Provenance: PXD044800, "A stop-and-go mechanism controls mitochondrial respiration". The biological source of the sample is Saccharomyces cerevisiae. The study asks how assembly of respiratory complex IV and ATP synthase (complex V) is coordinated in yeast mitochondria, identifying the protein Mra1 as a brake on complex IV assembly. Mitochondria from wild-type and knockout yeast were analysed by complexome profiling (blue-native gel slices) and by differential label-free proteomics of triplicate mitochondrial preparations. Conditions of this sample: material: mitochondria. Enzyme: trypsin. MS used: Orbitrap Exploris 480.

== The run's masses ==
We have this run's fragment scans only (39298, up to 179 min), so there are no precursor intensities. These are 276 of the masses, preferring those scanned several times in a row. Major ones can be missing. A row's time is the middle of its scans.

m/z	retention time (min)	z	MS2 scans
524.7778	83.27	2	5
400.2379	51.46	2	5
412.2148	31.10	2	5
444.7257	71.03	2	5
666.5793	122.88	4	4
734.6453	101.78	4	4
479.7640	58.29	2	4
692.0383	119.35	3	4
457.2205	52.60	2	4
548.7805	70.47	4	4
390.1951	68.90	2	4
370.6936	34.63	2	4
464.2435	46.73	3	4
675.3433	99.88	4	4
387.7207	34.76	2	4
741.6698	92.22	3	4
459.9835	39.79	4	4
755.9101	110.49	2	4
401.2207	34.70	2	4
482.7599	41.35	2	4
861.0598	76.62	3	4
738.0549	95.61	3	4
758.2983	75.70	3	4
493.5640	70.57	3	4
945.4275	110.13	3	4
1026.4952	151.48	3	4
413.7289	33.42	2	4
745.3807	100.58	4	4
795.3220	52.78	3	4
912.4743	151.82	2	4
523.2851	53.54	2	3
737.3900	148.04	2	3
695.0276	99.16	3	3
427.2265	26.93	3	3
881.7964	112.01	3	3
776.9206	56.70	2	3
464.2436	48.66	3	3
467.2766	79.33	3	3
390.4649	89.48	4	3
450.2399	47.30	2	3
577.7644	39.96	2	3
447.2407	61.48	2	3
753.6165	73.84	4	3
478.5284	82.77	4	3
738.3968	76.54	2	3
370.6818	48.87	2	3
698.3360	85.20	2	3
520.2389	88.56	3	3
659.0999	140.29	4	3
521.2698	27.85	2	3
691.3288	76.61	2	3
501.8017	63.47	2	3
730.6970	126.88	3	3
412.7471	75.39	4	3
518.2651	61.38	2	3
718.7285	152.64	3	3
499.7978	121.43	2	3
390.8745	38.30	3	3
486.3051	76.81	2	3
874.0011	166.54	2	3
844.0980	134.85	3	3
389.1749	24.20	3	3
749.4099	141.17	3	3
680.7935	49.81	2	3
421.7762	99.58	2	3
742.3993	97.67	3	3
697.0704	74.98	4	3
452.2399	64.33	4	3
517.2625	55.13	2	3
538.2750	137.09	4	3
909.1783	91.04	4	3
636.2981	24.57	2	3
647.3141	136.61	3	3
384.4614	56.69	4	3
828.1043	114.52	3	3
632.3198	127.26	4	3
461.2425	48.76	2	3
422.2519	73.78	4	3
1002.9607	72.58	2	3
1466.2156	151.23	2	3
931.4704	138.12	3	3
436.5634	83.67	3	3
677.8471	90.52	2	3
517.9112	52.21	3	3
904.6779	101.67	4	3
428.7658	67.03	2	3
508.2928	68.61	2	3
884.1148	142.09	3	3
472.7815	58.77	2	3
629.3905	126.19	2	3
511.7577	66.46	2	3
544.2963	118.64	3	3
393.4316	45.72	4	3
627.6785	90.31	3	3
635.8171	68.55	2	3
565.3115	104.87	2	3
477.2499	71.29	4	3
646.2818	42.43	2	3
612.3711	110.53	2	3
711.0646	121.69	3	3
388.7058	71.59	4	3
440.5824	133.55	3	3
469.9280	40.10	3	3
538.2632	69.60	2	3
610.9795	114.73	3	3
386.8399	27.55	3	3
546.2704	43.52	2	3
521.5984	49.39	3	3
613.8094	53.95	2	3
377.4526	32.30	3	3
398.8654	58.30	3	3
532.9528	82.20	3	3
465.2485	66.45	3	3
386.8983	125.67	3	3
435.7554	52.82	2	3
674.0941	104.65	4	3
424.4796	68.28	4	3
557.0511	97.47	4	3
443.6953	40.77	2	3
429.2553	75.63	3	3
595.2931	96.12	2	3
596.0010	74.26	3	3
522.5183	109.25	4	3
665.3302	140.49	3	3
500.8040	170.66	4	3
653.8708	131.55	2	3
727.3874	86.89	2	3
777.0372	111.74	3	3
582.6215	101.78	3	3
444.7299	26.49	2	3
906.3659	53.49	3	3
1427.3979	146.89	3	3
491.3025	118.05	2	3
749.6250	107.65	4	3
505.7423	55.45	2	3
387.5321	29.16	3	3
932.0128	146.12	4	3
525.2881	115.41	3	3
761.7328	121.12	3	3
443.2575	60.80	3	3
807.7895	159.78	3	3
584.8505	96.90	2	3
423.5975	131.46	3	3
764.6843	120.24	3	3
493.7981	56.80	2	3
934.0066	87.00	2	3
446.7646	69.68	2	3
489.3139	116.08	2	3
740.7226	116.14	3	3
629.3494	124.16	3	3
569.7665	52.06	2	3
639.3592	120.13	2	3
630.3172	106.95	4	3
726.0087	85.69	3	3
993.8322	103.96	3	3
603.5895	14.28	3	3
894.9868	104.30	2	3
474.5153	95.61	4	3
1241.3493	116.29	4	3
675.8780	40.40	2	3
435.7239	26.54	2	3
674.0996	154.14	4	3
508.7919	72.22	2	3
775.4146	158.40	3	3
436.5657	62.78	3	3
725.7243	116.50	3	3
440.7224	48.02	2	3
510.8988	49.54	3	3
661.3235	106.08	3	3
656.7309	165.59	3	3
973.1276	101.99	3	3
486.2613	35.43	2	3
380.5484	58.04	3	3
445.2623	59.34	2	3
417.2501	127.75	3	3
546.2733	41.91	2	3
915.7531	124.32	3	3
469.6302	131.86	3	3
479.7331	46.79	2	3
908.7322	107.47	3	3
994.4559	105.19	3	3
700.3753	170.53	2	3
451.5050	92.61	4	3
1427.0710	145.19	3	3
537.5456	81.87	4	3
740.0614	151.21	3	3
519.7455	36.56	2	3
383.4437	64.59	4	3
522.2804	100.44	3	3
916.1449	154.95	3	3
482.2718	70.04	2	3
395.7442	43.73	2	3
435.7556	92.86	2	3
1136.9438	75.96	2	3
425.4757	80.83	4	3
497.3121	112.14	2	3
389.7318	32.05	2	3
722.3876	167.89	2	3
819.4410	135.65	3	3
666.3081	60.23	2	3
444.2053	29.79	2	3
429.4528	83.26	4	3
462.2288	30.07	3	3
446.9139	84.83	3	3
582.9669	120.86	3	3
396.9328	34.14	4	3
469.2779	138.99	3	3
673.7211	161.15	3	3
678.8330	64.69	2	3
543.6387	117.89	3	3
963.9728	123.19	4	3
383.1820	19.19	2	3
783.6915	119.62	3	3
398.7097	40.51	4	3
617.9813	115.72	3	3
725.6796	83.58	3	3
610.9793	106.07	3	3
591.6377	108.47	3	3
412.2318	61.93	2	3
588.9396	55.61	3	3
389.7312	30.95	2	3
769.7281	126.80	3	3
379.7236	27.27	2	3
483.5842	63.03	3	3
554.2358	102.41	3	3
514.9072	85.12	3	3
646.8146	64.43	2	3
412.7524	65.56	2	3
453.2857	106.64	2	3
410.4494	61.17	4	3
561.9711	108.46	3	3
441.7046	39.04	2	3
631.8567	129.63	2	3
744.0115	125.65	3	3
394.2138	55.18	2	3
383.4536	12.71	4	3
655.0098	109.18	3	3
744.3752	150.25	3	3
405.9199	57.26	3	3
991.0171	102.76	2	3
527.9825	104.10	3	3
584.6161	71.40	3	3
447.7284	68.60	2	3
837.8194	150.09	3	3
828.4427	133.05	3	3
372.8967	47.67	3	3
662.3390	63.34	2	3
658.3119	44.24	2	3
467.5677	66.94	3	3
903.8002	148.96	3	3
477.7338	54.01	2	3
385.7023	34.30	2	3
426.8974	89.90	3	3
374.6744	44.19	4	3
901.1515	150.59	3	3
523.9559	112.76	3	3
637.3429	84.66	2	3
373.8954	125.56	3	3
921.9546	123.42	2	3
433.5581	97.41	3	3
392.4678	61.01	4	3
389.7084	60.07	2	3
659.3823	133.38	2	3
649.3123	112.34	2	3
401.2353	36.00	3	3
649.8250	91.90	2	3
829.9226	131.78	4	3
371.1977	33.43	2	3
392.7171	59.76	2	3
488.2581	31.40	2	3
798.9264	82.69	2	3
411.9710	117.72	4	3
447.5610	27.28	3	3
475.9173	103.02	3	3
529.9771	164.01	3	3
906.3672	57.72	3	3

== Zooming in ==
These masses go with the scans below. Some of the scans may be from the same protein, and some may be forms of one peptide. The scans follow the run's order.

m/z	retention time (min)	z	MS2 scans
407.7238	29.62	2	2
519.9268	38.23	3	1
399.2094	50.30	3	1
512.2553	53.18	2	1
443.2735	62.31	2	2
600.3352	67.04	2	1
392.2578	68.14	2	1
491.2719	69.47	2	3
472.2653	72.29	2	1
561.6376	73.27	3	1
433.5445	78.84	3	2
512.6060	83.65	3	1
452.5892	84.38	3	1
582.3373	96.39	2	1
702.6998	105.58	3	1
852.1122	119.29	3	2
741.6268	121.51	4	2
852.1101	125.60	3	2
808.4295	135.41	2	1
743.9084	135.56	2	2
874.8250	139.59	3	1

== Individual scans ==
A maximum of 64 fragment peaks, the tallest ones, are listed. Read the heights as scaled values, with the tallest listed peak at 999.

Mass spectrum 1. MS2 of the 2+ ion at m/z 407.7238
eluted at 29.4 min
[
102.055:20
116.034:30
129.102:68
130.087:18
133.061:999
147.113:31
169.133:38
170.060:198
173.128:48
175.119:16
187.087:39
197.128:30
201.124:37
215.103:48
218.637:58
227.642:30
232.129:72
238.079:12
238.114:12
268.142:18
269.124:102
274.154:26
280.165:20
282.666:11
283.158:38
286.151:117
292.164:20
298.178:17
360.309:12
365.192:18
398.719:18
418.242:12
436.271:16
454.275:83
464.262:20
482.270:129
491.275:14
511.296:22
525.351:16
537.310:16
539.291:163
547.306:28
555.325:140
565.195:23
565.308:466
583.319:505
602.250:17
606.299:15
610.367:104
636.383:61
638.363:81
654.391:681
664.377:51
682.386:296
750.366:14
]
Annotation: 102.055 [a(1)], 116.034 [y(1)-NH3], 133.061 [y(1)], 169.133 [internal-PV-CO], 173.128 [internal-VT-CO], 197.128 [internal-PV], 201.124 [internal-VT], 215.103 [y(2)-NH3], 232.129 [y(2)], 268.142 [b(2)-H2O], 269.124 [b(2)-NH3], 280.165 [internal-PVT-H2O], 283.158 [b(5)-H2O++], 286.151 [b(2)], 292.164 [b(5)++], 298.178 [internal-PVT], 365.192 [b(3)-H2O], 398.719 [prec-H2O++], 454.275 [a(4)], 464.262 [b(4)-H2O], 482.270 [b(4)], 555.325 [a(5)], 565.308 [b(5)-H2O], 583.319 [b(5)], 654.391 [a(6)], 664.377 [b(6)-H2O], 682.386 [b(6)]
Assignment: ERPVTVN [0.95]
Source protein: Dihydrolipoyllysine-residue succinyltransferase component of 2-oxoglutarate dehydrogenase complex, mitochondrial (KGD2, P19262)

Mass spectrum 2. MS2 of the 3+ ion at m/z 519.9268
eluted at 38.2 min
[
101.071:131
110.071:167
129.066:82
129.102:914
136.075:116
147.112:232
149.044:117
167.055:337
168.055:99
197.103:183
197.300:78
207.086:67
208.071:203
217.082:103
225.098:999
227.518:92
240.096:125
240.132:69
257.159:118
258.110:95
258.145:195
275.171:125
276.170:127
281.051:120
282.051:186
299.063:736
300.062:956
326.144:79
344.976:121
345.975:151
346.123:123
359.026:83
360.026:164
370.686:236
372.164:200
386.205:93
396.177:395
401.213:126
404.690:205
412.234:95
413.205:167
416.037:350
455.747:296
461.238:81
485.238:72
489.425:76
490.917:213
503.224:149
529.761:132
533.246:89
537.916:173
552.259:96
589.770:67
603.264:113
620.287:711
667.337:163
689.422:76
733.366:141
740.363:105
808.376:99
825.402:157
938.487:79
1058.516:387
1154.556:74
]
Annotation: 101.071 [Q immonium], 110.071 [H immonium], 129.102 [y(1)-H2O], 147.112 [y(1)], 197.103 [a(2)], 207.086 [b(2)-H2O], 225.098 [b(2)], 257.159 [y(2)-H2O], 258.145 [y(2)-NH3], 275.171 [y(2)], 326.144 [internal-PNN], 346.123 [internal-SEE], 372.164 [b(3)], 386.205 [y(3)-H2O], 404.690 [b(7)-NH3++], 413.205 [b(7)++], 461.238 [b(8)-NH3++], 490.917 [y(12)+++], 529.761 [y(9)++], 533.246 [y(4)], 603.264 [y(5)-NH3], 620.287 [y(5)], 667.337 [y(11)++], 733.366 [y(6)], 808.376 [b(7)-NH3], 825.402 [b(7)], 938.487 [b(8)], 1058.516 [y(9)], 1154.556 [b(10)]
Assignment: SHFKPNNISEEQK [0.99]
Source protein: LETM1 domain-containing protein YLH47, mitochondrial (YLH47, Q06493)

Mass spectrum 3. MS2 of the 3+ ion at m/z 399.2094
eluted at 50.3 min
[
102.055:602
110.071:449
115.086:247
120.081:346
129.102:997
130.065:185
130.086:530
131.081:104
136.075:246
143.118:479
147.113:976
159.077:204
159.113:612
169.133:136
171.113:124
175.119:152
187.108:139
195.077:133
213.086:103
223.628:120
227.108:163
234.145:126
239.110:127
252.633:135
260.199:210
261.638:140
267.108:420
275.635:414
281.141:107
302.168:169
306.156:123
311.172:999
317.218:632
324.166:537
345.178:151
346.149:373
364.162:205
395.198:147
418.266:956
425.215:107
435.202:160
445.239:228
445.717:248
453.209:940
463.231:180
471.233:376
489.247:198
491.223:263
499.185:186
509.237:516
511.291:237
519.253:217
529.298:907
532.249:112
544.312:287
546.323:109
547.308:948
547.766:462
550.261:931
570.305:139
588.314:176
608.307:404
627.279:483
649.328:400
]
Annotation: 129.102 [y(1)-H2O], 130.086 [y(1)-NH3], 147.113 [y(1)], 234.145 [y(2)], 345.178 [y(3)-NH3], 445.239 [y(4)-CH4SO], 471.233 [b(4)-H2O], 489.247 [b(4)], 491.223 [y(4)-H2O], 509.237 [y(4)], 544.312 [y(5)-CH4SO], 570.305 [b(5)-H2O], 588.314 [b(5)], 608.307 [y(5)]
Assignment: KSWSVVM[Oxidation]QSK [0.99]
Source protein: Large ribosomal subunit protein mL49 (IMG2, P25642)

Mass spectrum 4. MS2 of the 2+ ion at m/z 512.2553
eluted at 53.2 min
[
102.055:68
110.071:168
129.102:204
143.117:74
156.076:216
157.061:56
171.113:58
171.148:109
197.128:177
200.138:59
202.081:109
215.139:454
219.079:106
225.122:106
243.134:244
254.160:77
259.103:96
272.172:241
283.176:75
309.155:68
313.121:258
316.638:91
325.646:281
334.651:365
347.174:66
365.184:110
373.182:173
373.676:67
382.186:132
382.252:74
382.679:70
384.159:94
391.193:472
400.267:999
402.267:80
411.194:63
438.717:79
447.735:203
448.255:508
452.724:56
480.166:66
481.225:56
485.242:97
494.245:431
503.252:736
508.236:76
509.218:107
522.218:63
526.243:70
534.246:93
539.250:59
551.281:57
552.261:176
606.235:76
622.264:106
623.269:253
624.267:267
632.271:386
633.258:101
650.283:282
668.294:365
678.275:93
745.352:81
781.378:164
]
Annotation: 102.055 [a(1)], 129.102 [y(1)-H2O], 215.139 [a(2)], 225.122 [b(2)-H2O], 243.134 [b(2)], 254.160 [internal-PR], 325.646 [y(5)-H2O++], 334.651 [y(5)++], 382.186 [y(6)-H2O++], 382.679 [y(6)-NH3++], 391.193 [y(6)++], 400.267 [y(3)], 447.735 [y(7)++], 503.252 [prec-H2O++], 539.250 [y(4)], 606.235 [b(5)-H2O], 650.283 [y(5)-H2O], 668.294 [y(5)], 781.378 [y(6)]
Assignment: ELIEDPRK + an aluminium ion in place of three protons (+23.958 Da) (site open) [0.90]
Source protein: Dihydrolipoyllysine-residue succinyltransferase component of 2-oxoglutarate dehydrogenase complex, mitochondrial (KGD2, P19262)

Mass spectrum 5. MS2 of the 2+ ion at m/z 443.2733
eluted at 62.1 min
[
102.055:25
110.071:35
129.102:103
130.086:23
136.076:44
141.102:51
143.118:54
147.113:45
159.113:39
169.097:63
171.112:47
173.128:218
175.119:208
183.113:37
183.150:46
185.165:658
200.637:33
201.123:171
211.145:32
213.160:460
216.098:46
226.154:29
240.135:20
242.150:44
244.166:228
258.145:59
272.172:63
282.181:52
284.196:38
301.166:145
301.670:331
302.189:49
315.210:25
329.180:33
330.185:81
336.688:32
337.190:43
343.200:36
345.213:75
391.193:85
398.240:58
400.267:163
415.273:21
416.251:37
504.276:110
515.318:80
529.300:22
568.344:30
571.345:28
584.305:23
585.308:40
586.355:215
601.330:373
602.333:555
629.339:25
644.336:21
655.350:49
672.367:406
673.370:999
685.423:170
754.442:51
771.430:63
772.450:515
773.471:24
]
Annotation: 129.102 [y(1)-H2O], 130.086 [y(1)-NH3], 147.113 [y(1)], 173.128 [a(2)], 183.113 [b(2)-H2O], 201.123 [b(2)], 226.154 [y(2)-H2O], 240.135 [internal-SVA-H2O], 242.150 [internal-AVA], 244.166 [y(2)], 258.145 [internal-SVA], 282.181 [b(3)-H2O], 343.200 [internal-AVAT], 345.213 [y(3)], 398.240 [y(4)-H2O], 416.251 [y(4)], 515.318 [y(5)], 568.344 [y(6)-H2O], 586.355 [y(6)], 685.423 [y(7)], 754.442 [y(8)-H2O], 772.450 [y(8)]
Assignment: ISVAVATPK [0.99]
Source protein: Dihydrolipoyllysine-residue succinyltransferase component of 2-oxoglutarate dehydrogenase complex, mitochondrial (KGD2, P19262)

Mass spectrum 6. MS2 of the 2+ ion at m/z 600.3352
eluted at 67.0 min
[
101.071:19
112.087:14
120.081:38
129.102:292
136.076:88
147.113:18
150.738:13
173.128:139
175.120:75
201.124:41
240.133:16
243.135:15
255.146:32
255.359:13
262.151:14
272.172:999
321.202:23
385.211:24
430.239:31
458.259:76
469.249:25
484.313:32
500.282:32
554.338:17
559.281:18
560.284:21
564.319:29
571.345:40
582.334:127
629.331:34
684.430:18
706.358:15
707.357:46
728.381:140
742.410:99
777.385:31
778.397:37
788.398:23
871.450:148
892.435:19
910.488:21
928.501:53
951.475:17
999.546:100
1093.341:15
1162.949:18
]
Annotation: 112.087 [R-NH3 immonium], 173.128 [a(2)], 175.120 [y(1)], 201.124 [b(2)], 243.135 [internal-EL], 255.146 [y(2)-NH3], 272.172 [y(2)], 458.259 [b(4)], 484.313 [internal-KELI], 500.282 [y(8)++], 571.345 [b(5)], 629.331 [y(5)], 684.430 [b(6)], 742.410 [y(6)], 871.450 [y(7)], 910.488 [b(8)-H2O], 928.501 [b(8)], 999.546 [y(8)]
Assignment: TVKELIEDPR [0.99]
Source protein: Dihydrolipoyllysine-residue succinyltransferase component of 2-oxoglutarate dehydrogenase complex, mitochondrial (KGD2, P19262)

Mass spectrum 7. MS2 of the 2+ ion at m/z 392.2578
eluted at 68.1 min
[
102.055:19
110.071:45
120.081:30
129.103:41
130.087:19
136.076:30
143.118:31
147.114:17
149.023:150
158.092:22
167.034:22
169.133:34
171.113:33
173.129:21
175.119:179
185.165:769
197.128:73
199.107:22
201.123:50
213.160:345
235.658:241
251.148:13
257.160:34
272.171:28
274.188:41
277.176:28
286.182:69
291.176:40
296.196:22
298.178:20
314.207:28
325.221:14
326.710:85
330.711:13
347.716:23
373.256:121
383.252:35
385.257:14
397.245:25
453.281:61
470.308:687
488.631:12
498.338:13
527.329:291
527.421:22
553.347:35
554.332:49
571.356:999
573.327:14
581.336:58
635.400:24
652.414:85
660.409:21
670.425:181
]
Annotation: 158.092 [y(1)-NH3], 169.133 [internal-PV-CO], 171.113 [internal-TP-CO], 173.129 [internal-VT-CO], 175.119 [y(1)], 185.165 [a(2)], 197.128 [internal-PV], 199.107 [internal-TP], 201.123 [internal-VT], 213.160 [b(2)], 235.658 [y(4)++], 257.160 [y(2)-NH3], 274.188 [y(2)], 277.176 [y(5)-H2O++], 286.182 [y(5)++], 296.196 [b(3)-H2O], 298.178 [internal-VTP], 314.207 [b(3)], 326.710 [y(6)-H2O++], 373.256 [y(3)], 383.252 [prec-H2O++], 397.245 [internal-VTPV], 453.281 [y(4)-NH3], 470.308 [y(4)], 553.347 [y(5)-H2O], 554.332 [y(5)-NH3], 571.356 [y(5)], 652.414 [y(6)-H2O], 670.425 [y(6)]
Assignment: LVTPVVR [0.99]
Source protein: Dihydrolipoyllysine-residue succinyltransferase component of 2-oxoglutarate dehydrogenase complex, mitochondrial (KGD2, P19262)

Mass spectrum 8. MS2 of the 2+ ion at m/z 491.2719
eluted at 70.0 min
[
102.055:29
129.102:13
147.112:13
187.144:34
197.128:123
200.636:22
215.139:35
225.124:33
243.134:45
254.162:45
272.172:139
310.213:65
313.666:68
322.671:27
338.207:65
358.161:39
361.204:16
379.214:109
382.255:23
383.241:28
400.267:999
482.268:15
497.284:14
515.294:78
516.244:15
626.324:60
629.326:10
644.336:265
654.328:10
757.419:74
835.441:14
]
Annotation: 102.055 [E immonium], 129.102 [y(1)-H2O], 147.112 [y(1)], 197.128 [a(2)], 215.139 [internal-IE-CO], 225.124 [b(2)], 243.134 [internal-IE], 254.162 [internal-PR], 310.213 [a(3)], 313.666 [y(5)-H2O++], 322.671 [y(5)++], 338.207 [b(3)], 358.161 [internal-IED], 379.214 [y(6)++], 382.255 [y(3)-H2O], 383.241 [y(3)-NH3], 400.267 [y(3)], 482.268 [prec-H2O++], 497.284 [y(4)-H2O], 515.294 [y(4)], 626.324 [y(5)-H2O], 644.336 [y(5)], 757.419 [y(6)]
Assignment: [Glu->pyro-Glu]-ELIEDPRK [0.75]
Source protein: Dihydrolipoyllysine-residue succinyltransferase component of 2-oxoglutarate dehydrogenase complex, mitochondrial (KGD2, P19262), if the peptide is right

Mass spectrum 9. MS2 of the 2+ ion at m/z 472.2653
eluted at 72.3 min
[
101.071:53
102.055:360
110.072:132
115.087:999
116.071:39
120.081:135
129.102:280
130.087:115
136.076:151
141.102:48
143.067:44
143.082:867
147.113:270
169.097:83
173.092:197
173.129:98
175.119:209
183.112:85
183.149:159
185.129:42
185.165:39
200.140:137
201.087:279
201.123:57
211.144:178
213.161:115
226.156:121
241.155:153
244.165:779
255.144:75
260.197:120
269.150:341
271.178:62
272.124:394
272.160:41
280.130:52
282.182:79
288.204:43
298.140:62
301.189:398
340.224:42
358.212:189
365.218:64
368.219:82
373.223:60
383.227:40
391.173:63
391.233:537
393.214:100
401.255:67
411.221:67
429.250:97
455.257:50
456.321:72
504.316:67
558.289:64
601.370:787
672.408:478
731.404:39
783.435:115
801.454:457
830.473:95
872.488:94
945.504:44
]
Annotation: 102.055 [E immonium], 115.087 [a(2)], 120.081 [F immonium], 129.102 [y(1)-H2O], 130.087 [y(1)-NH3], 141.102 [internal-AP-CO], 143.082 [b(2)], 147.113 [y(1)], 169.097 [internal-AP], 173.092 [internal-AE-CO], 183.149 [internal-PI-CO], 201.087 [internal-AE], 211.144 [internal-PI], 226.156 [y(2)-H2O], 244.165 [y(2)], 272.124 [b(3)], 280.130 [internal-EAP-H2O], 282.182 [internal-API], 298.140 [internal-EAP], 301.189 [y(5)++], 358.212 [internal-PIF], 373.223 [y(3)-H2O], 391.233 [y(3)], 411.221 [internal-EAPI], 429.250 [internal-APIF], 504.316 [y(4)], 601.370 [y(5)], 672.408 [y(6)], 783.435 [y(7)-H2O], 801.454 [y(7)], 872.488 [y(8)]
Assignment: AAEAPIFPK [0.99]
Source protein: Large ribosomal subunit protein mL49 (IMG2, P25642)

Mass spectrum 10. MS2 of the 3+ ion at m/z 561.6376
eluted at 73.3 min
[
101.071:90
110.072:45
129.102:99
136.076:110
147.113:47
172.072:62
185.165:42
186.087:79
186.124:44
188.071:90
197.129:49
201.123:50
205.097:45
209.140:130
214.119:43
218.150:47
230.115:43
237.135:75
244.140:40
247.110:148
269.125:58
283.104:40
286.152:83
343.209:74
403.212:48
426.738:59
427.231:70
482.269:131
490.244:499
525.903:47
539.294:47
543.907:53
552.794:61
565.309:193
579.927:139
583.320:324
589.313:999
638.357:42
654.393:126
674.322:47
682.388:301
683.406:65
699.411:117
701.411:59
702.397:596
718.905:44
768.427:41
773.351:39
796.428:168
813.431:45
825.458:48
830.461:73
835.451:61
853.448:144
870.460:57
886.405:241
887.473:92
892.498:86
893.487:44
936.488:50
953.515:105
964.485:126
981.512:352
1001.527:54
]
Against scan 1, the neutral mass is about 868.46 Da heavier. Shared peaks include scan 1's b(2), b(4), b(5) and b(6). Shifted by that mass: that scan's y(1) to 1001.527 (y(9) here).
Annotation: 101.071 [Q immonium], 172.072 [internal-NG], 186.087 [internal-GQ], 186.124 [internal-VN-CO], 197.129 [internal-PV], 201.123 [internal-VT], 214.119 [internal-VN], 244.140 [internal-SR], 247.110 [y(2)], 269.125 [b(2)-NH3], 286.152 [b(2)], 343.209 [internal-VSR], 403.212 [y(3)], 427.231 [b(8)++], 482.269 [b(4)], 490.244 [y(4)], 539.294 [b(10)-NH3++], 565.309 [b(5)-H2O], 583.320 [b(5)], 589.313 [y(5)], 654.393 [a(6)], 682.388 [b(6)], 702.397 [y(6)], 718.905 [b(13)++], 768.427 [y(14)-H2O++], 796.428 [b(7)], 813.431 [y(7)-NH3], 825.458 [a(8)], 830.461 [y(7)], 835.451 [b(8)-H2O], 853.448 [b(8)], 870.460 [y(8)-NH3], 887.473 [y(8)], 953.515 [a(9)], 964.485 [b(9)-NH3], 981.512 [b(9)], 1001.527 [y(9)]
Assignment: ERPVTVNGQIVSRPM [0.99]
Source protein: Dihydrolipoyllysine-residue succinyltransferase component of 2-oxoglutarate dehydrogenase complex, mitochondrial (KGD2, P19262)

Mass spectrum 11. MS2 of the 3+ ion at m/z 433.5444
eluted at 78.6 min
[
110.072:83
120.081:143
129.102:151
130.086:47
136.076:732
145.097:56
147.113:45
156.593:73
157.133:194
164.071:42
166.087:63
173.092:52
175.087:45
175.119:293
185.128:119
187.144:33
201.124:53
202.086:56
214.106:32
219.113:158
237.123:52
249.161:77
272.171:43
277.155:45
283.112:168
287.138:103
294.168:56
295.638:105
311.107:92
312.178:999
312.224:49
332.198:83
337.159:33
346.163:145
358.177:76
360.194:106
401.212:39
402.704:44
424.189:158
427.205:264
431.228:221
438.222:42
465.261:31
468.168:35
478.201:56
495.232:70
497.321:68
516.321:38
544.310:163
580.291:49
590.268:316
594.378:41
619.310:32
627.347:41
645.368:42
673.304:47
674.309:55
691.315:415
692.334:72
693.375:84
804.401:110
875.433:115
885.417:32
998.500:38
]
Annotation: 110.072 [H immonium], 136.076 [Y immonium], 156.593 [y(2)++], 157.133 [internal-LA-CO], 175.119 [y(1)], 185.128 [internal-LA], 214.106 [y(3)++], 249.161 [internal-YL-CO], 277.155 [internal-YL], 283.112 [a(2)], 294.168 [y(2)-H2O], 295.638 [y(4)++], 311.107 [b(2)], 312.178 [y(2)], 337.159 [y(5)-H2O++], 346.163 [y(5)++], 360.194 [b(3)-CH4SO], 402.704 [y(6)++], 424.189 [b(3)], 427.205 [y(3)], 431.228 [b(4)-CH4SO], 438.222 [y(7)++], 495.232 [b(4)], 544.310 [b(5)-CH4SO], 590.268 [y(4)], 673.304 [y(5)-H2O], 691.315 [y(5)], 804.401 [y(6)], 875.433 [y(7)]
Assignment: M[Oxidation]YLALTYDHR [0.99]
Source protein: Dihydrolipoyllysine-residue succinyltransferase component of 2-oxoglutarate dehydrogenase complex, mitochondrial (KGD2, P19262)

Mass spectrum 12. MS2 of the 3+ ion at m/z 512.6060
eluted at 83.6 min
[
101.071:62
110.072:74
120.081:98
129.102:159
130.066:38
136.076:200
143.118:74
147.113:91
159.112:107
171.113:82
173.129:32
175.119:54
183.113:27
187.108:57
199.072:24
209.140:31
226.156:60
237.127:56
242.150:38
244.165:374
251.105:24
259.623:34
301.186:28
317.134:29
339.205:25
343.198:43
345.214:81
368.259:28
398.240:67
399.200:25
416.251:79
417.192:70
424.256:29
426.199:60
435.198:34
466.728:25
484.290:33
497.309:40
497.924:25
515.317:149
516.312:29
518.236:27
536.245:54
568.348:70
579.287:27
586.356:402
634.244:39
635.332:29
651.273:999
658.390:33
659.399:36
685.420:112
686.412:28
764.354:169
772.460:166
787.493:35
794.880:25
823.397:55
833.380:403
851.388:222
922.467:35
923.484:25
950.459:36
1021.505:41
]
Relative to scan 5, this peptide measures about 650.26 Da heavier. Recurring here: that scan's y(1), y(2), y(3), y(4), y(5), y(6), y(7) and y(8). Shifted by that mass: scan 5's b(2) to 851.388 (b(7) here).
Annotation: 129.102 [y(1)-H2O], 136.076 [Y immonium], 143.118 [internal-VA-CO], 147.113 [y(1)], 159.112 [internal-SV-CO], 171.113 [internal-VA], 187.108 [internal-SV], 226.156 [y(2)-H2O], 242.150 [internal-AVA], 244.165 [y(2)], 259.623 [b(4)-H2O++], 317.134 [b(5)-H2O++], 343.198 [internal-AVAT], 345.214 [y(3)], 398.240 [y(4)-H2O], 416.251 [y(4)], 417.192 [b(3)-H2O], 426.199 [b(7)++], 435.198 [b(3)], 466.728 [b(8)-H2O++], 497.309 [y(5)-H2O], 515.317 [y(5)], 518.236 [b(4)-H2O], 536.245 [b(4)], 568.348 [y(6)-H2O], 586.356 [y(6)], 634.244 [b(5)-NH3], 651.273 [b(5)], 685.420 [y(7)], 764.354 [b(6)], 772.460 [y(8)], 823.397 [a(7)], 833.380 [b(7)-H2O], 851.388 [b(7)], 922.467 [a(8)], 950.459 [b(8)], 1021.505 [b(9)]
Assignment: RDYTDISVAVATPK [0.99]
Source protein: Dihydrolipoyllysine-residue succinyltransferase component of 2-oxoglutarate dehydrogenase complex, mitochondrial (KGD2, P19262)

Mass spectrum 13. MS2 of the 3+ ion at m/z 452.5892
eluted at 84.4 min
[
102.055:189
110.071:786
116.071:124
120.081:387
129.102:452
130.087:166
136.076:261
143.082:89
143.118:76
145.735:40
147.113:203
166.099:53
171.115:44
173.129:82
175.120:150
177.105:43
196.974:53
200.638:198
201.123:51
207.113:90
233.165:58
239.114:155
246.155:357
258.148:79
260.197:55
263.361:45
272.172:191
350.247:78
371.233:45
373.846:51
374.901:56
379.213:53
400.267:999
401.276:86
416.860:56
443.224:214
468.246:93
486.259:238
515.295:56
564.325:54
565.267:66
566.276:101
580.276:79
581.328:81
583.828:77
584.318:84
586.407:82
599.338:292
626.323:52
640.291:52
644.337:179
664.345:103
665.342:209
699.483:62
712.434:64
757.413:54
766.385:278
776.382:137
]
Annotation: 102.055 [a(1)], 129.102 [y(1)-H2O], 130.087 [y(1)-NH3], 147.113 [y(1)], 200.638 [y(3)++], 201.123 [a(2)], 258.148 [y(4)++], 379.213 [y(6)++], 400.267 [y(3)], 468.246 [b(4)-H2O], 486.259 [b(4)], 515.295 [y(4)], 564.325 [y(9)++], 581.328 [b(5)-H2O], 599.338 [b(5)], 626.323 [y(5)-H2O], 644.337 [y(5)], 712.434 [b(6)], 757.413 [y(6)]
Assignment: [Formyl]-TVKELIEDPRK [0.80]; or T[Formyl]VKELIEDPRK [0.05]
Source protein: Dihydrolipoyllysine-residue succinyltransferase component of 2-oxoglutarate dehydrogenase complex, mitochondrial (KGD2, P19262)

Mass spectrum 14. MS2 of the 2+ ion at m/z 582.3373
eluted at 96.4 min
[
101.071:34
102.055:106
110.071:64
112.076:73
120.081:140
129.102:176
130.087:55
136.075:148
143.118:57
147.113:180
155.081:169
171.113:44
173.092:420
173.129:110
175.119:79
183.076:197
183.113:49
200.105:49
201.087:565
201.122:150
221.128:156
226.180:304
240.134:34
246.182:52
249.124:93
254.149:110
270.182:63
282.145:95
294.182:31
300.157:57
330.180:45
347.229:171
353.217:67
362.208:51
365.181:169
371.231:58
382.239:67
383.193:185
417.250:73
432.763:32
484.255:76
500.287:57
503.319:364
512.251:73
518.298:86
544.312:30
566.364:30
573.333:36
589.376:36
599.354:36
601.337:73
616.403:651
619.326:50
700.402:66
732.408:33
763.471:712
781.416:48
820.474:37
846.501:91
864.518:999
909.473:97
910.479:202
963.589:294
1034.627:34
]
Annotation: 102.055 [a(1)], 120.081 [F immonium], 129.102 [y(1)-H2O], 130.087 [y(1)-NH3], 143.118 [internal-AV-CO], 147.113 [y(1)], 171.113 [internal-AV], 173.092 [a(2)], 173.129 [internal-VT-CO], 183.076 [b(2)-H2O], 183.113 [internal-VT-H2O], 201.087 [b(2)], 201.122 [internal-VT], 221.128 [internal-TF-CO], 246.182 [y(2)], 249.124 [internal-TF], 270.182 [internal-LK[Formyl]], 282.145 [b(3)-H2O], 300.157 [b(3)], 347.229 [y(3)], 353.217 [internal-LK[Formyl]T-H2O], 362.208 [internal-TFL], 371.231 [internal-LK[Formyl]T], 382.239 [y(6)++], 383.193 [b(4)-H2O], 417.250 [internal-FLK[Formyl]], 432.763 [y(7)++], 503.319 [y(4)], 518.298 [internal-TFLK[Formyl]], 573.333 [prec-H2O++], 616.403 [y(5)], 763.471 [y(6)], 846.501 [y(7)-H2O], 864.518 [y(7)], 963.589 [y(8)], 1034.627 [y(9)]
Assignment: EAVTFLK[Formyl]TVK [0.90]
Source protein: Dihydrolipoyllysine-residue succinyltransferase component of 2-oxoglutarate dehydrogenase complex, mitochondrial (KGD2, P19262)

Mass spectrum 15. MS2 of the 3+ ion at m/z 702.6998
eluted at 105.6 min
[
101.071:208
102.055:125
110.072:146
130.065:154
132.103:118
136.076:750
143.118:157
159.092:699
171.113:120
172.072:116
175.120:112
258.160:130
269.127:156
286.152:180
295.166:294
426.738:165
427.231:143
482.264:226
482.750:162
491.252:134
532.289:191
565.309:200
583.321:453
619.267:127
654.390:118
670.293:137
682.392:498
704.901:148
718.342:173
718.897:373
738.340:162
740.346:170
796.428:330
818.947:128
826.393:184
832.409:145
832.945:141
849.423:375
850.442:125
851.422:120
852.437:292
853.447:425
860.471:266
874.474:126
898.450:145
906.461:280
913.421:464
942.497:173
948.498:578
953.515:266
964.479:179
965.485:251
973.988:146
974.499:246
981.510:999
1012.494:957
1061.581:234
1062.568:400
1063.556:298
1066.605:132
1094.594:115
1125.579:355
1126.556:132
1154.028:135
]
Against scan 10, the neutral mass is about 423.19 Da heavier. The peaks in common include that scan's b(4), b(5), b(6), b(7), b(8), b(8)++, b(9) and b(13)++. Moved by the same mass: scan 10's y(2) to 670.293 (y(5) here), y(3) to 826.393 (y(6) here), y(4) to 913.421 (y(7) here), y(5) to 1012.494 (y(8) here), y(6) to 1125.579 (y(9) here).
Annotation: 101.071 [Q immonium], 102.055 [a(1)], 132.103 [y(1)], 136.076 [Y immonium], 172.072 [internal-NG], 258.160 [a(2)], 269.127 [b(2)-NH3], 286.152 [b(2)], 295.166 [y(2)], 427.231 [b(8)++], 482.264 [b(4)], 482.750 [b(9)-NH3++], 491.252 [b(9)++], 565.309 [b(5)-H2O], 583.321 [b(5)], 654.390 [a(6)], 670.293 [y(5)], 682.392 [b(6)], 718.897 [b(13)++], 796.428 [b(7)], 826.393 [y(6)], 832.945 [b(15)++], 849.423 [y(7)-CH4SO], 853.447 [b(8)], 906.461 [b(16)++], 913.421 [y(7)], 948.498 [y(8)-CH4SO], 953.515 [a(9)], 964.479 [b(9)-NH3], 981.510 [b(9)], 1012.494 [y(8)], 1061.581 [y(9)-CH4SO], 1066.605 [a(10)], 1094.594 [b(10)], 1125.579 [y(9)]
Assignment: ERPVTVNGQIVSRPMM[Oxidation]YL [0.85]; or ERPVTVNGQIVSRPM[Oxidation]MYL [0.10]
Source protein: Dihydrolipoyllysine-residue succinyltransferase component of 2-oxoglutarate dehydrogenase complex, mitochondrial (KGD2, P19262)

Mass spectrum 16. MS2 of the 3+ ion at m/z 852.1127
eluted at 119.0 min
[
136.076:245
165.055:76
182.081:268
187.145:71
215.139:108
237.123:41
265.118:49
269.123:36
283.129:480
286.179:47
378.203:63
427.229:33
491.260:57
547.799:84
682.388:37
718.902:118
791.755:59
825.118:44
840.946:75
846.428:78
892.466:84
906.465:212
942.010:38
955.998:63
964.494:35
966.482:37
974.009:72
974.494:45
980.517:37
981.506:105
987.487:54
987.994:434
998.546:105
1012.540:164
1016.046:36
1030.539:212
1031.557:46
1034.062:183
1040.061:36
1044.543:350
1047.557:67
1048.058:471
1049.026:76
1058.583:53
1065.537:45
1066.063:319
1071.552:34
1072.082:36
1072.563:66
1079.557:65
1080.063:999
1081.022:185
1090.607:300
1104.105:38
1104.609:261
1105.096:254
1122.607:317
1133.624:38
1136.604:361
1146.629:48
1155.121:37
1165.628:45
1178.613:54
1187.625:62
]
Relative to scan 15, this peptide measures about 448.24 Da heavier. Recurring here: that scan's b(6), b(8)++, b(9), b(9)++, b(13)++ and b(16)++.
Annotation: 136.076 [Y immonium], 182.081 [y(1)], 187.145 [internal-LT-CO], 215.139 [internal-LT], 265.118 [y(2)-H2O], 269.123 [b(2)-NH3], 283.129 [y(2)], 378.203 [y(3)-H2O], 427.229 [b(8)++], 491.260 [b(9)++], 547.799 [b(10)++], 682.388 [b(6)], 718.902 [b(13)++], 840.946 [b(15)++], 846.428 [prec-NH3+++], 906.465 [b(16)++], 964.494 [b(9)-NH3], 981.506 [b(9)], 987.994 [b(17)++], 1044.543 [b(18)++], 1071.552 [b(19)-NH3++], 1080.063 [b(19)++], 1136.604 [b(20)++], 1178.613 [b(21)-NH3++]
Assignment: ERPVTVNGQIVSRPM[Oxidation]MYLALTY [0.90]; or ERPVTVNGQIVSRPMM[Oxidation]YLALTY [0.05]
Source protein: Dihydrolipoyllysine-residue succinyltransferase component of 2-oxoglutarate dehydrogenase complex, mitochondrial (KGD2, P19262)

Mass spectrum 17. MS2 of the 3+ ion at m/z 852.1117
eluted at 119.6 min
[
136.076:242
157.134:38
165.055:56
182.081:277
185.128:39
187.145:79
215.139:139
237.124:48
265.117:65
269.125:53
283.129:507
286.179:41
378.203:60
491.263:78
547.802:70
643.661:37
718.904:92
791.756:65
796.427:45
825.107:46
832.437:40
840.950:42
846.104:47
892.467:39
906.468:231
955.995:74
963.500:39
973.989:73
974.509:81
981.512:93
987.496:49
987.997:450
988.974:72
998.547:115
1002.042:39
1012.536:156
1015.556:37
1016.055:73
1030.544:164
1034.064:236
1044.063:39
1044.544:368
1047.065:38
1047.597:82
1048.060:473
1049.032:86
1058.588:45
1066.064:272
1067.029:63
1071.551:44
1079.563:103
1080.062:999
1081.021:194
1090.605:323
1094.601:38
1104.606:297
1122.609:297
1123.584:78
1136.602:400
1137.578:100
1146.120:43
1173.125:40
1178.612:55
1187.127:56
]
Same precursor as scan 16. Shared peaks include that scan's b(15)++, b(16)++, b(17)++, b(18)++, b(19)++, b(20)++, y(1) and y(2).
Annotation: 136.076 [Y immonium], 157.134 [internal-LA-CO], 182.081 [y(1)], 185.128 [internal-LA], 187.145 [internal-LT-CO], 215.139 [internal-LT], 265.117 [y(2)-H2O], 269.125 [b(2)-NH3], 283.129 [y(2)], 286.179 [internal-ALT], 378.203 [y(3)-H2O], 491.263 [b(9)++], 547.802 [b(10)++], 718.904 [b(13)++], 796.427 [b(7)], 832.437 [b(15)-NH3++], 840.950 [b(15)++], 846.104 [prec-H2O+++], 906.468 [b(16)++], 963.500 [b(9)-H2O], 981.512 [b(9)], 987.997 [b(17)++], 1044.544 [b(18)++], 1071.551 [b(19)-NH3++], 1080.062 [b(19)++], 1094.601 [b(10)], 1136.602 [b(20)++], 1178.612 [b(21)-NH3++], 1187.127 [b(21)++]
Assignment: ERPVTVNGQIVSRPM[Oxidation]MYLALTY [0.90]; or ERPVTVNGQIVSRPMM[Oxidation]YLALTY [0.05]
Source protein: Dihydrolipoyllysine-residue succinyltransferase component of 2-oxoglutarate dehydrogenase complex, mitochondrial (KGD2, P19262)

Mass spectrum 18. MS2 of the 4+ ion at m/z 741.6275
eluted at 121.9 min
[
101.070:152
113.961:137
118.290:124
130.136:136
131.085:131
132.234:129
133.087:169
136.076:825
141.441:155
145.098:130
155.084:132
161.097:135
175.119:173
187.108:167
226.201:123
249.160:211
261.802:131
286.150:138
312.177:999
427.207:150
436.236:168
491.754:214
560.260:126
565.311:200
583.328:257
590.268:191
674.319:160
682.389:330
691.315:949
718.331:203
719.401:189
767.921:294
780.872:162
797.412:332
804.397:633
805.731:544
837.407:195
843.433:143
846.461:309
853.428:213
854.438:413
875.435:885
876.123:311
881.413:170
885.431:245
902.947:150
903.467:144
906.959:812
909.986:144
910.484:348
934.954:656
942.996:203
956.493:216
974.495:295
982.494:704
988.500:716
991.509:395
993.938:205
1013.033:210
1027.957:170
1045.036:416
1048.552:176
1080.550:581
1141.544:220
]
Against scan 15, the neutral mass is about 857.40 Da heavier. Recurring here: scan 15's b(2), b(5) and b(6).
Annotation: 101.070 [Q immonium], 136.076 [Y immonium], 175.119 [y(1)], 187.108 [internal-VS], 286.150 [b(2)], 312.177 [y(2)], 427.207 [y(3)], 491.754 [b(9)++], 565.311 [b(5)-H2O], 583.328 [b(5)], 590.268 [y(4)], 682.389 [b(6)], 691.315 [y(5)], 719.401 [b(13)++], 767.921 [b(14)++], 797.412 [b(7)], 804.397 [y(6)], 837.407 [b(8)-NH3], 853.428 [y(14)-CH4SO++], 854.438 [b(8)], 875.435 [y(7)], 885.431 [y(14)++], 906.959 [b(16)++], 934.954 [y(15)++], 982.494 [b(9)], 988.500 [b(17)++], 991.509 [y(16)++], 1045.036 [b(18)++], 1080.550 [b(19)++], 1141.544 [y(19)++]
Assignment: ERPVTVN[Deamidated]GQIVSRPMM[Oxidation]YLALTYDHR [0.65]; or ERPVTVN[Deamidated]GQIVSRPM[Oxidation]MYLALTYDHR [0.35]
Source protein: Dihydrolipoyllysine-residue succinyltransferase component of 2-oxoglutarate dehydrogenase complex, mitochondrial (KGD2, P19262)

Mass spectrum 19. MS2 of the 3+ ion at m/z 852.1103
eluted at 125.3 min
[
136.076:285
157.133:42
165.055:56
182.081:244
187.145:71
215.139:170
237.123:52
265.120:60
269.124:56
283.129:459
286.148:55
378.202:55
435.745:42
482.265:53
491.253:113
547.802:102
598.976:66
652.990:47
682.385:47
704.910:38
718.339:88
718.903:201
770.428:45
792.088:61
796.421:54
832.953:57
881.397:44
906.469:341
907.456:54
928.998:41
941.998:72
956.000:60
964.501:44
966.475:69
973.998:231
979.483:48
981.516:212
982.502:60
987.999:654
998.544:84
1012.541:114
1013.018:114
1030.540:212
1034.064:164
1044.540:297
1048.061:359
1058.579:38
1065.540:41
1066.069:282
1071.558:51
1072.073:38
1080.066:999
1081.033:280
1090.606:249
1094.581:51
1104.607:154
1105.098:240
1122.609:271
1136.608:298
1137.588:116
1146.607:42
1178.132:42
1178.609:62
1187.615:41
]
Same precursor as scan 17, but 6 min later. A modification may sit on another residue here, which would move the fragments between the two sites. The peaks in common include that scan's b(13)++, b(16)++, b(17)++, b(18)++, b(19)++, b(20)++, y(1) and y(2).
Annotation: 136.076 [Y immonium], 182.081 [y(1)], 187.145 [internal-LT-CO], 215.139 [internal-LT], 265.120 [y(2)-H2O], 269.124 [b(2)-NH3], 283.129 [y(2)], 286.148 [b(2)], 378.202 [y(3)-H2O], 482.265 [b(4)], 491.253 [b(9)++], 547.802 [b(10)++], 682.385 [b(6)], 718.903 [b(13)++], 796.421 [b(7)], 832.953 [b(15)++], 906.469 [b(16)++], 964.501 [b(9)-NH3], 979.483 [b(17)-NH3++], 981.516 [b(9)], 987.999 [b(17)++], 1044.540 [b(18)++], 1071.558 [b(19)-NH3++], 1080.066 [b(19)++], 1094.581 [b(10)], 1136.608 [b(20)++], 1178.132 [b(21)-H2O++], 1178.609 [b(21)-NH3++]
Assignment: ERPVTVNGQIVSRPMM[Oxidation]YLALTY [0.90]; or ERPVTVNGQIVSRPM[Oxidation]MYLALTY [0.10]
Source protein: Dihydrolipoyllysine-residue succinyltransferase component of 2-oxoglutarate dehydrogenase complex, mitochondrial (KGD2, P19262)

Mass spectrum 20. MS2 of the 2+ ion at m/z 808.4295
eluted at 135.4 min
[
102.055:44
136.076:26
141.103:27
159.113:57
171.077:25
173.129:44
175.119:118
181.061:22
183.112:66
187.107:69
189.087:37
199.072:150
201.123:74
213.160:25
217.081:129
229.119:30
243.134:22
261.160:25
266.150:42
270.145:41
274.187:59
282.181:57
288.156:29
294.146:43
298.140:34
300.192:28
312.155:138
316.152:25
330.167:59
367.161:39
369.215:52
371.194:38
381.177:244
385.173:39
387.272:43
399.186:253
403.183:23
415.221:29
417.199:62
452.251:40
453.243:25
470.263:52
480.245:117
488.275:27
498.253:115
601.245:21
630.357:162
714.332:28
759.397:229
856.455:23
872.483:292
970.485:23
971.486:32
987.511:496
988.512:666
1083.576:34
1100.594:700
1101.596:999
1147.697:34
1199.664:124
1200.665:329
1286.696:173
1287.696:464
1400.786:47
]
Annotation: 102.055 [a(1)], 159.113 [internal-SV-CO], 173.129 [internal-SL-CO], 175.119 [y(1)], 183.112 [internal-SL-H2O], 187.107 [internal-SV], 189.087 [a(2)], 199.072 [b(2)-H2O], 201.123 [internal-SL], 213.160 [internal-VL], 217.081 [b(2)], 229.119 [internal-LD], 243.134 [internal-IE], 270.145 [internal-SLS-H2O], 274.187 [y(2)], 282.181 [internal-LSV-H2O], 288.156 [internal-SLS], 300.192 [internal-LSV], 312.155 [b(3)-H2O], 330.167 [b(3)], 387.272 [y(3)], 399.186 [b(4)-H2O], 415.221 [internal-SVLD], 417.199 [b(4)], 498.253 [b(5)-H2O], 630.357 [y(5)], 759.397 [y(6)], 872.483 [y(7)], 970.485 [y(8)-NH3], 987.511 [y(8)], 1083.576 [y(9)-NH3], 1100.594 [y(9)], 1199.664 [y(10)], 1286.696 [y(11)]
Assignment: ESLSVLDIENEIVR [0.99]
Source protein: Dihydrolipoyllysine-residue succinyltransferase component of 2-oxoglutarate dehydrogenase complex, mitochondrial (KGD2, P19262)

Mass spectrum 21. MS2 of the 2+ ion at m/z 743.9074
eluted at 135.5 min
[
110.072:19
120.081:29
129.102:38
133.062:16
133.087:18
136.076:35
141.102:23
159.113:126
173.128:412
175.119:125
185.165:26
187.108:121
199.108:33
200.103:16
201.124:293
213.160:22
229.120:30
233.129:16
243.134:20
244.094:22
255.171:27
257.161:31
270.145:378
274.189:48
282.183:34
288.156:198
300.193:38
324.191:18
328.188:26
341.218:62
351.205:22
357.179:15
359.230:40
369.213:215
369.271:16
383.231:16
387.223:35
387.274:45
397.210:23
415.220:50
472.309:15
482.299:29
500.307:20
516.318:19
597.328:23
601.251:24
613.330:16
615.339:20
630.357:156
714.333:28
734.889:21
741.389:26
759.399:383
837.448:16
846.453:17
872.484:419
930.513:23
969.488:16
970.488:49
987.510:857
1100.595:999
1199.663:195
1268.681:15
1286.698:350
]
Relative to scan 20, this peptide measures about 129.04 Da lighter. Recurring here: that scan's y(3), y(5), y(6), y(7), y(8), y(9), y(10) and y(11). Shifted by that mass: that scan's b(3) to 201.124 (b(2) here), b(4) to 288.156 (b(3) here).
Annotation: 159.113 [internal-SV-CO], 173.128 [a(2)], 175.119 [y(1)], 185.165 [internal-VL-CO], 187.108 [internal-SV], 201.124 [b(2)], 213.160 [internal-VL], 229.120 [internal-LD], 243.134 [internal-IE], 244.094 [internal-EN], 257.161 [y(2)-NH3], 270.145 [b(3)-H2O], 274.189 [y(2)], 282.183 [internal-LSV-H2O], 288.156 [b(3)], 300.193 [internal-LSV], 328.188 [internal-VLD], 357.179 [internal-IEN], 359.230 [a(4)], 369.213 [b(4)-H2O], 387.223 [b(4)], 387.274 [y(3)], 415.220 [internal-SVLD], 482.299 [b(5)-H2O], 500.307 [b(5)], 516.318 [y(4)], 597.328 [b(6)-H2O], 613.330 [y(5)-NH3], 615.339 [b(6)], 630.357 [y(5)], 741.389 [y(6)-H2O], 759.399 [y(6)], 872.484 [y(7)], 970.488 [y(8)-NH3], 987.510 [y(8)], 1100.595 [y(9)], 1199.663 [y(10)], 1268.681 [y(11)-H2O], 1286.698 [y(11)]
Assignment: SLSVLDIENEIVR [0.99]
Source protein: Dihydrolipoyllysine-residue succinyltransferase component of 2-oxoglutarate dehydrogenase complex, mitochondrial (KGD2, P19262)

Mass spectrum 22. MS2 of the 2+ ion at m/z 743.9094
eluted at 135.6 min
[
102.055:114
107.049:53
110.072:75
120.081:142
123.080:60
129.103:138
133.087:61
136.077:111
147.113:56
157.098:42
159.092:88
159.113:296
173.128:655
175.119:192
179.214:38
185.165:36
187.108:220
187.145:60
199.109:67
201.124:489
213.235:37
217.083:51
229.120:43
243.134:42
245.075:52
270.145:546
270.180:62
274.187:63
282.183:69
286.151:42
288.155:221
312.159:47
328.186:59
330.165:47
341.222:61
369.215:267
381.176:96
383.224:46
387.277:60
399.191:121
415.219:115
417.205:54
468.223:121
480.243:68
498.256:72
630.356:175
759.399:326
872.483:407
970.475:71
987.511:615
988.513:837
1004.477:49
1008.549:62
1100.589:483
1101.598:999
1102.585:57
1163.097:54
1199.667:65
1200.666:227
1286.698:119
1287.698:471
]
The same precursor as scan 21 and at about the same time. The peaks in common include scan 21's y(2), y(5), y(6), y(7), y(8), y(9), y(10) and y(11).
Annotation: 102.055 [E immonium], 159.113 [internal-SV-CO], 173.128 [a(2)], 175.119 [y(1)], 187.108 [internal-SV], 201.124 [b(2)], 229.120 [internal-LD], 243.134 [internal-IE], 270.145 [b(3)-H2O], 274.187 [y(2)], 288.155 [b(3)], 328.186 [internal-VLD], 369.215 [b(4)-H2O], 415.219 [internal-SVLD], 630.356 [y(5)], 759.399 [y(6)], 872.483 [y(7)], 970.475 [y(8)-NH3], 987.511 [y(8)], 1100.589 [y(9)], 1199.667 [y(10)], 1286.698 [y(11)]
Assignment: SLSVLDIENEIVR [0.99]
Source protein: Dihydrolipoyllysine-residue succinyltransferase component of 2-oxoglutarate dehydrogenase complex, mitochondrial (KGD2, P19262)

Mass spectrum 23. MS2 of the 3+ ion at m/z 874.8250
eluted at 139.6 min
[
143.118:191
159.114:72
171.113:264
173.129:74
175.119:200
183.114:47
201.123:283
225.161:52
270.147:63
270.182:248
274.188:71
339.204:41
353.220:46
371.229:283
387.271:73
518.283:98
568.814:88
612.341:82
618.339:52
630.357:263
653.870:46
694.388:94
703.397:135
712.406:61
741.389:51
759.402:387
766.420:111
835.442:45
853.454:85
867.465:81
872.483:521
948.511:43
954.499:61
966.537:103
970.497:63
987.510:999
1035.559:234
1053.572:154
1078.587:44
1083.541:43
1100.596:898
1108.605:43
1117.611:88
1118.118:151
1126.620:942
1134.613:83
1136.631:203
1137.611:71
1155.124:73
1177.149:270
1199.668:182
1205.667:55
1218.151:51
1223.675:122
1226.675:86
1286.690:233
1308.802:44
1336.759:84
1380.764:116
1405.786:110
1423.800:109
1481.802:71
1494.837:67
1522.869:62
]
Against scan 20, the neutral mass is about 1006.61 Da heavier. Recurring here: scan 20's y(3), y(5), y(6), y(7), y(8), y(9), y(10) and y(11). Moved by the same mass: that scan's b(2) to 1223.675 (b(12) here), b(3) to 1336.759 (b(13) here), b(4) to 1423.800 (b(14) here).
Annotation: 143.118 [a(2)], 171.113 [b(2)], 173.129 [internal-VT-CO], 175.119 [y(1)], 183.114 [internal-VT-H2O], 201.123 [internal-VT], 270.182 [b(3)], 274.188 [y(2)], 353.220 [b(4)-H2O], 371.229 [b(4)], 387.271 [y(3)], 612.341 [b(12)++], 630.357 [y(5)], 703.397 [b(14)-H2O++], 712.406 [b(14)++], 741.389 [y(6)-H2O], 759.402 [y(6)], 835.442 [y(15)-NH3++], 867.465 [b(17)-NH3++], 872.483 [y(7)], 970.497 [y(8)-NH3], 987.510 [y(8)], 1100.596 [y(9)], 1117.611 [y(20)-H2O++], 1118.118 [y(20)-NH3++], 1126.620 [y(20)++], 1136.631 [b(11)], 1177.149 [y(21)++], 1199.668 [y(10)], 1205.667 [b(12)-H2O], 1218.151 [y(22)-NH3++], 1223.675 [b(12)], 1226.675 [y(22)++], 1286.690 [y(11)], 1336.759 [b(13)], 1405.786 [b(14)-H2O], 1423.800 [b(14)], 1522.869 [b(15)]
Assignment: GLVTPVVRNAESLSVLDIENEIVR [0.90]
Source protein: Dihydrolipoyllysine-residue succinyltransferase component of 2-oxoglutarate dehydrogenase complex, mitochondrial (KGD2, P19262)

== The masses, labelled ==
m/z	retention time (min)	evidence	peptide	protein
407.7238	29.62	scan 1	ERPVTVN	KGD2
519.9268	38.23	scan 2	SHFKPNNISEEQK	YLH47
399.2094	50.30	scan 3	KSWSVVM[Oxidation]QSK	IMG2
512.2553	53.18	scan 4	ELIEDPRK with an aluminium ion in place of three protons (+23.958 Da) (unlocalised)	KGD2
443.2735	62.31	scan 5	ISVAVATPK	KGD2
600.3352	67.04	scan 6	TVKELIEDPR	KGD2
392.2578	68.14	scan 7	LVTPVVR	KGD2
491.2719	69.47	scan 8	[Glu->pyro-Glu]-ELIEDPRK (uncertain)	KGD2, if the peptide is right
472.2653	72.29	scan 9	AAEAPIFPK	IMG2
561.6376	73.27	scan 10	ERPVTVNGQIVSRPM	KGD2
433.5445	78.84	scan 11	M[Oxidation]YLALTYDHR	KGD2
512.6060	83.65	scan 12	RDYTDISVAVATPK	KGD2
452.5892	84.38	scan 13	[Formyl]-TVKELIEDPRK (site uncertain)	KGD2
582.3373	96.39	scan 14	EAVTFLK[Formyl]TVK	KGD2
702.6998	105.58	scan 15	ERPVTVNGQIVSRPMM[Oxidation]YL (site uncertain)	KGD2
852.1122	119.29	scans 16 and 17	ERPVTVNGQIVSRPM[Oxidation]MYLALTY (site uncertain)	KGD2
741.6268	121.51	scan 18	ERPVTVN[Deamidated]GQIVSRPMM[Oxidation]YLALTYDHR (site uncertain)	KGD2
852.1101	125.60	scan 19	ERPVTVNGQIVSRPMM[Oxidation]YLALTY (site uncertain)	KGD2
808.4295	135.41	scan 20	ESLSVLDIENEIVR	KGD2
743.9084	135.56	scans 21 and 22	SLSVLDIENEIVR	KGD2
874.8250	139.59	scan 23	GLVTPVVRNAESLSVLDIENEIVR	KGD2

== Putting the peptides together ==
- Scans 1, 4, 5, 6, 7, 10, 11, 12, 13, 14, 15, 16, 17, 18, 19, 20, 21, 22 and 23: 16 peptides of Dihydrolipoyllysine-residue succinyltransferase component of 2-oxoglutarate dehydrogenase complex, mitochondrial (KGD2, P19262). These scans cover residues 323-360, 412-436 and 442-459 of its 463 residues. Scan 8 may belong here too.
- Scans 3 and 9: 2 peptides of Large ribosomal subunit protein mL49 (IMG2, P25642). These scans cover residues 38-46 and 117-126 of its 146 residues.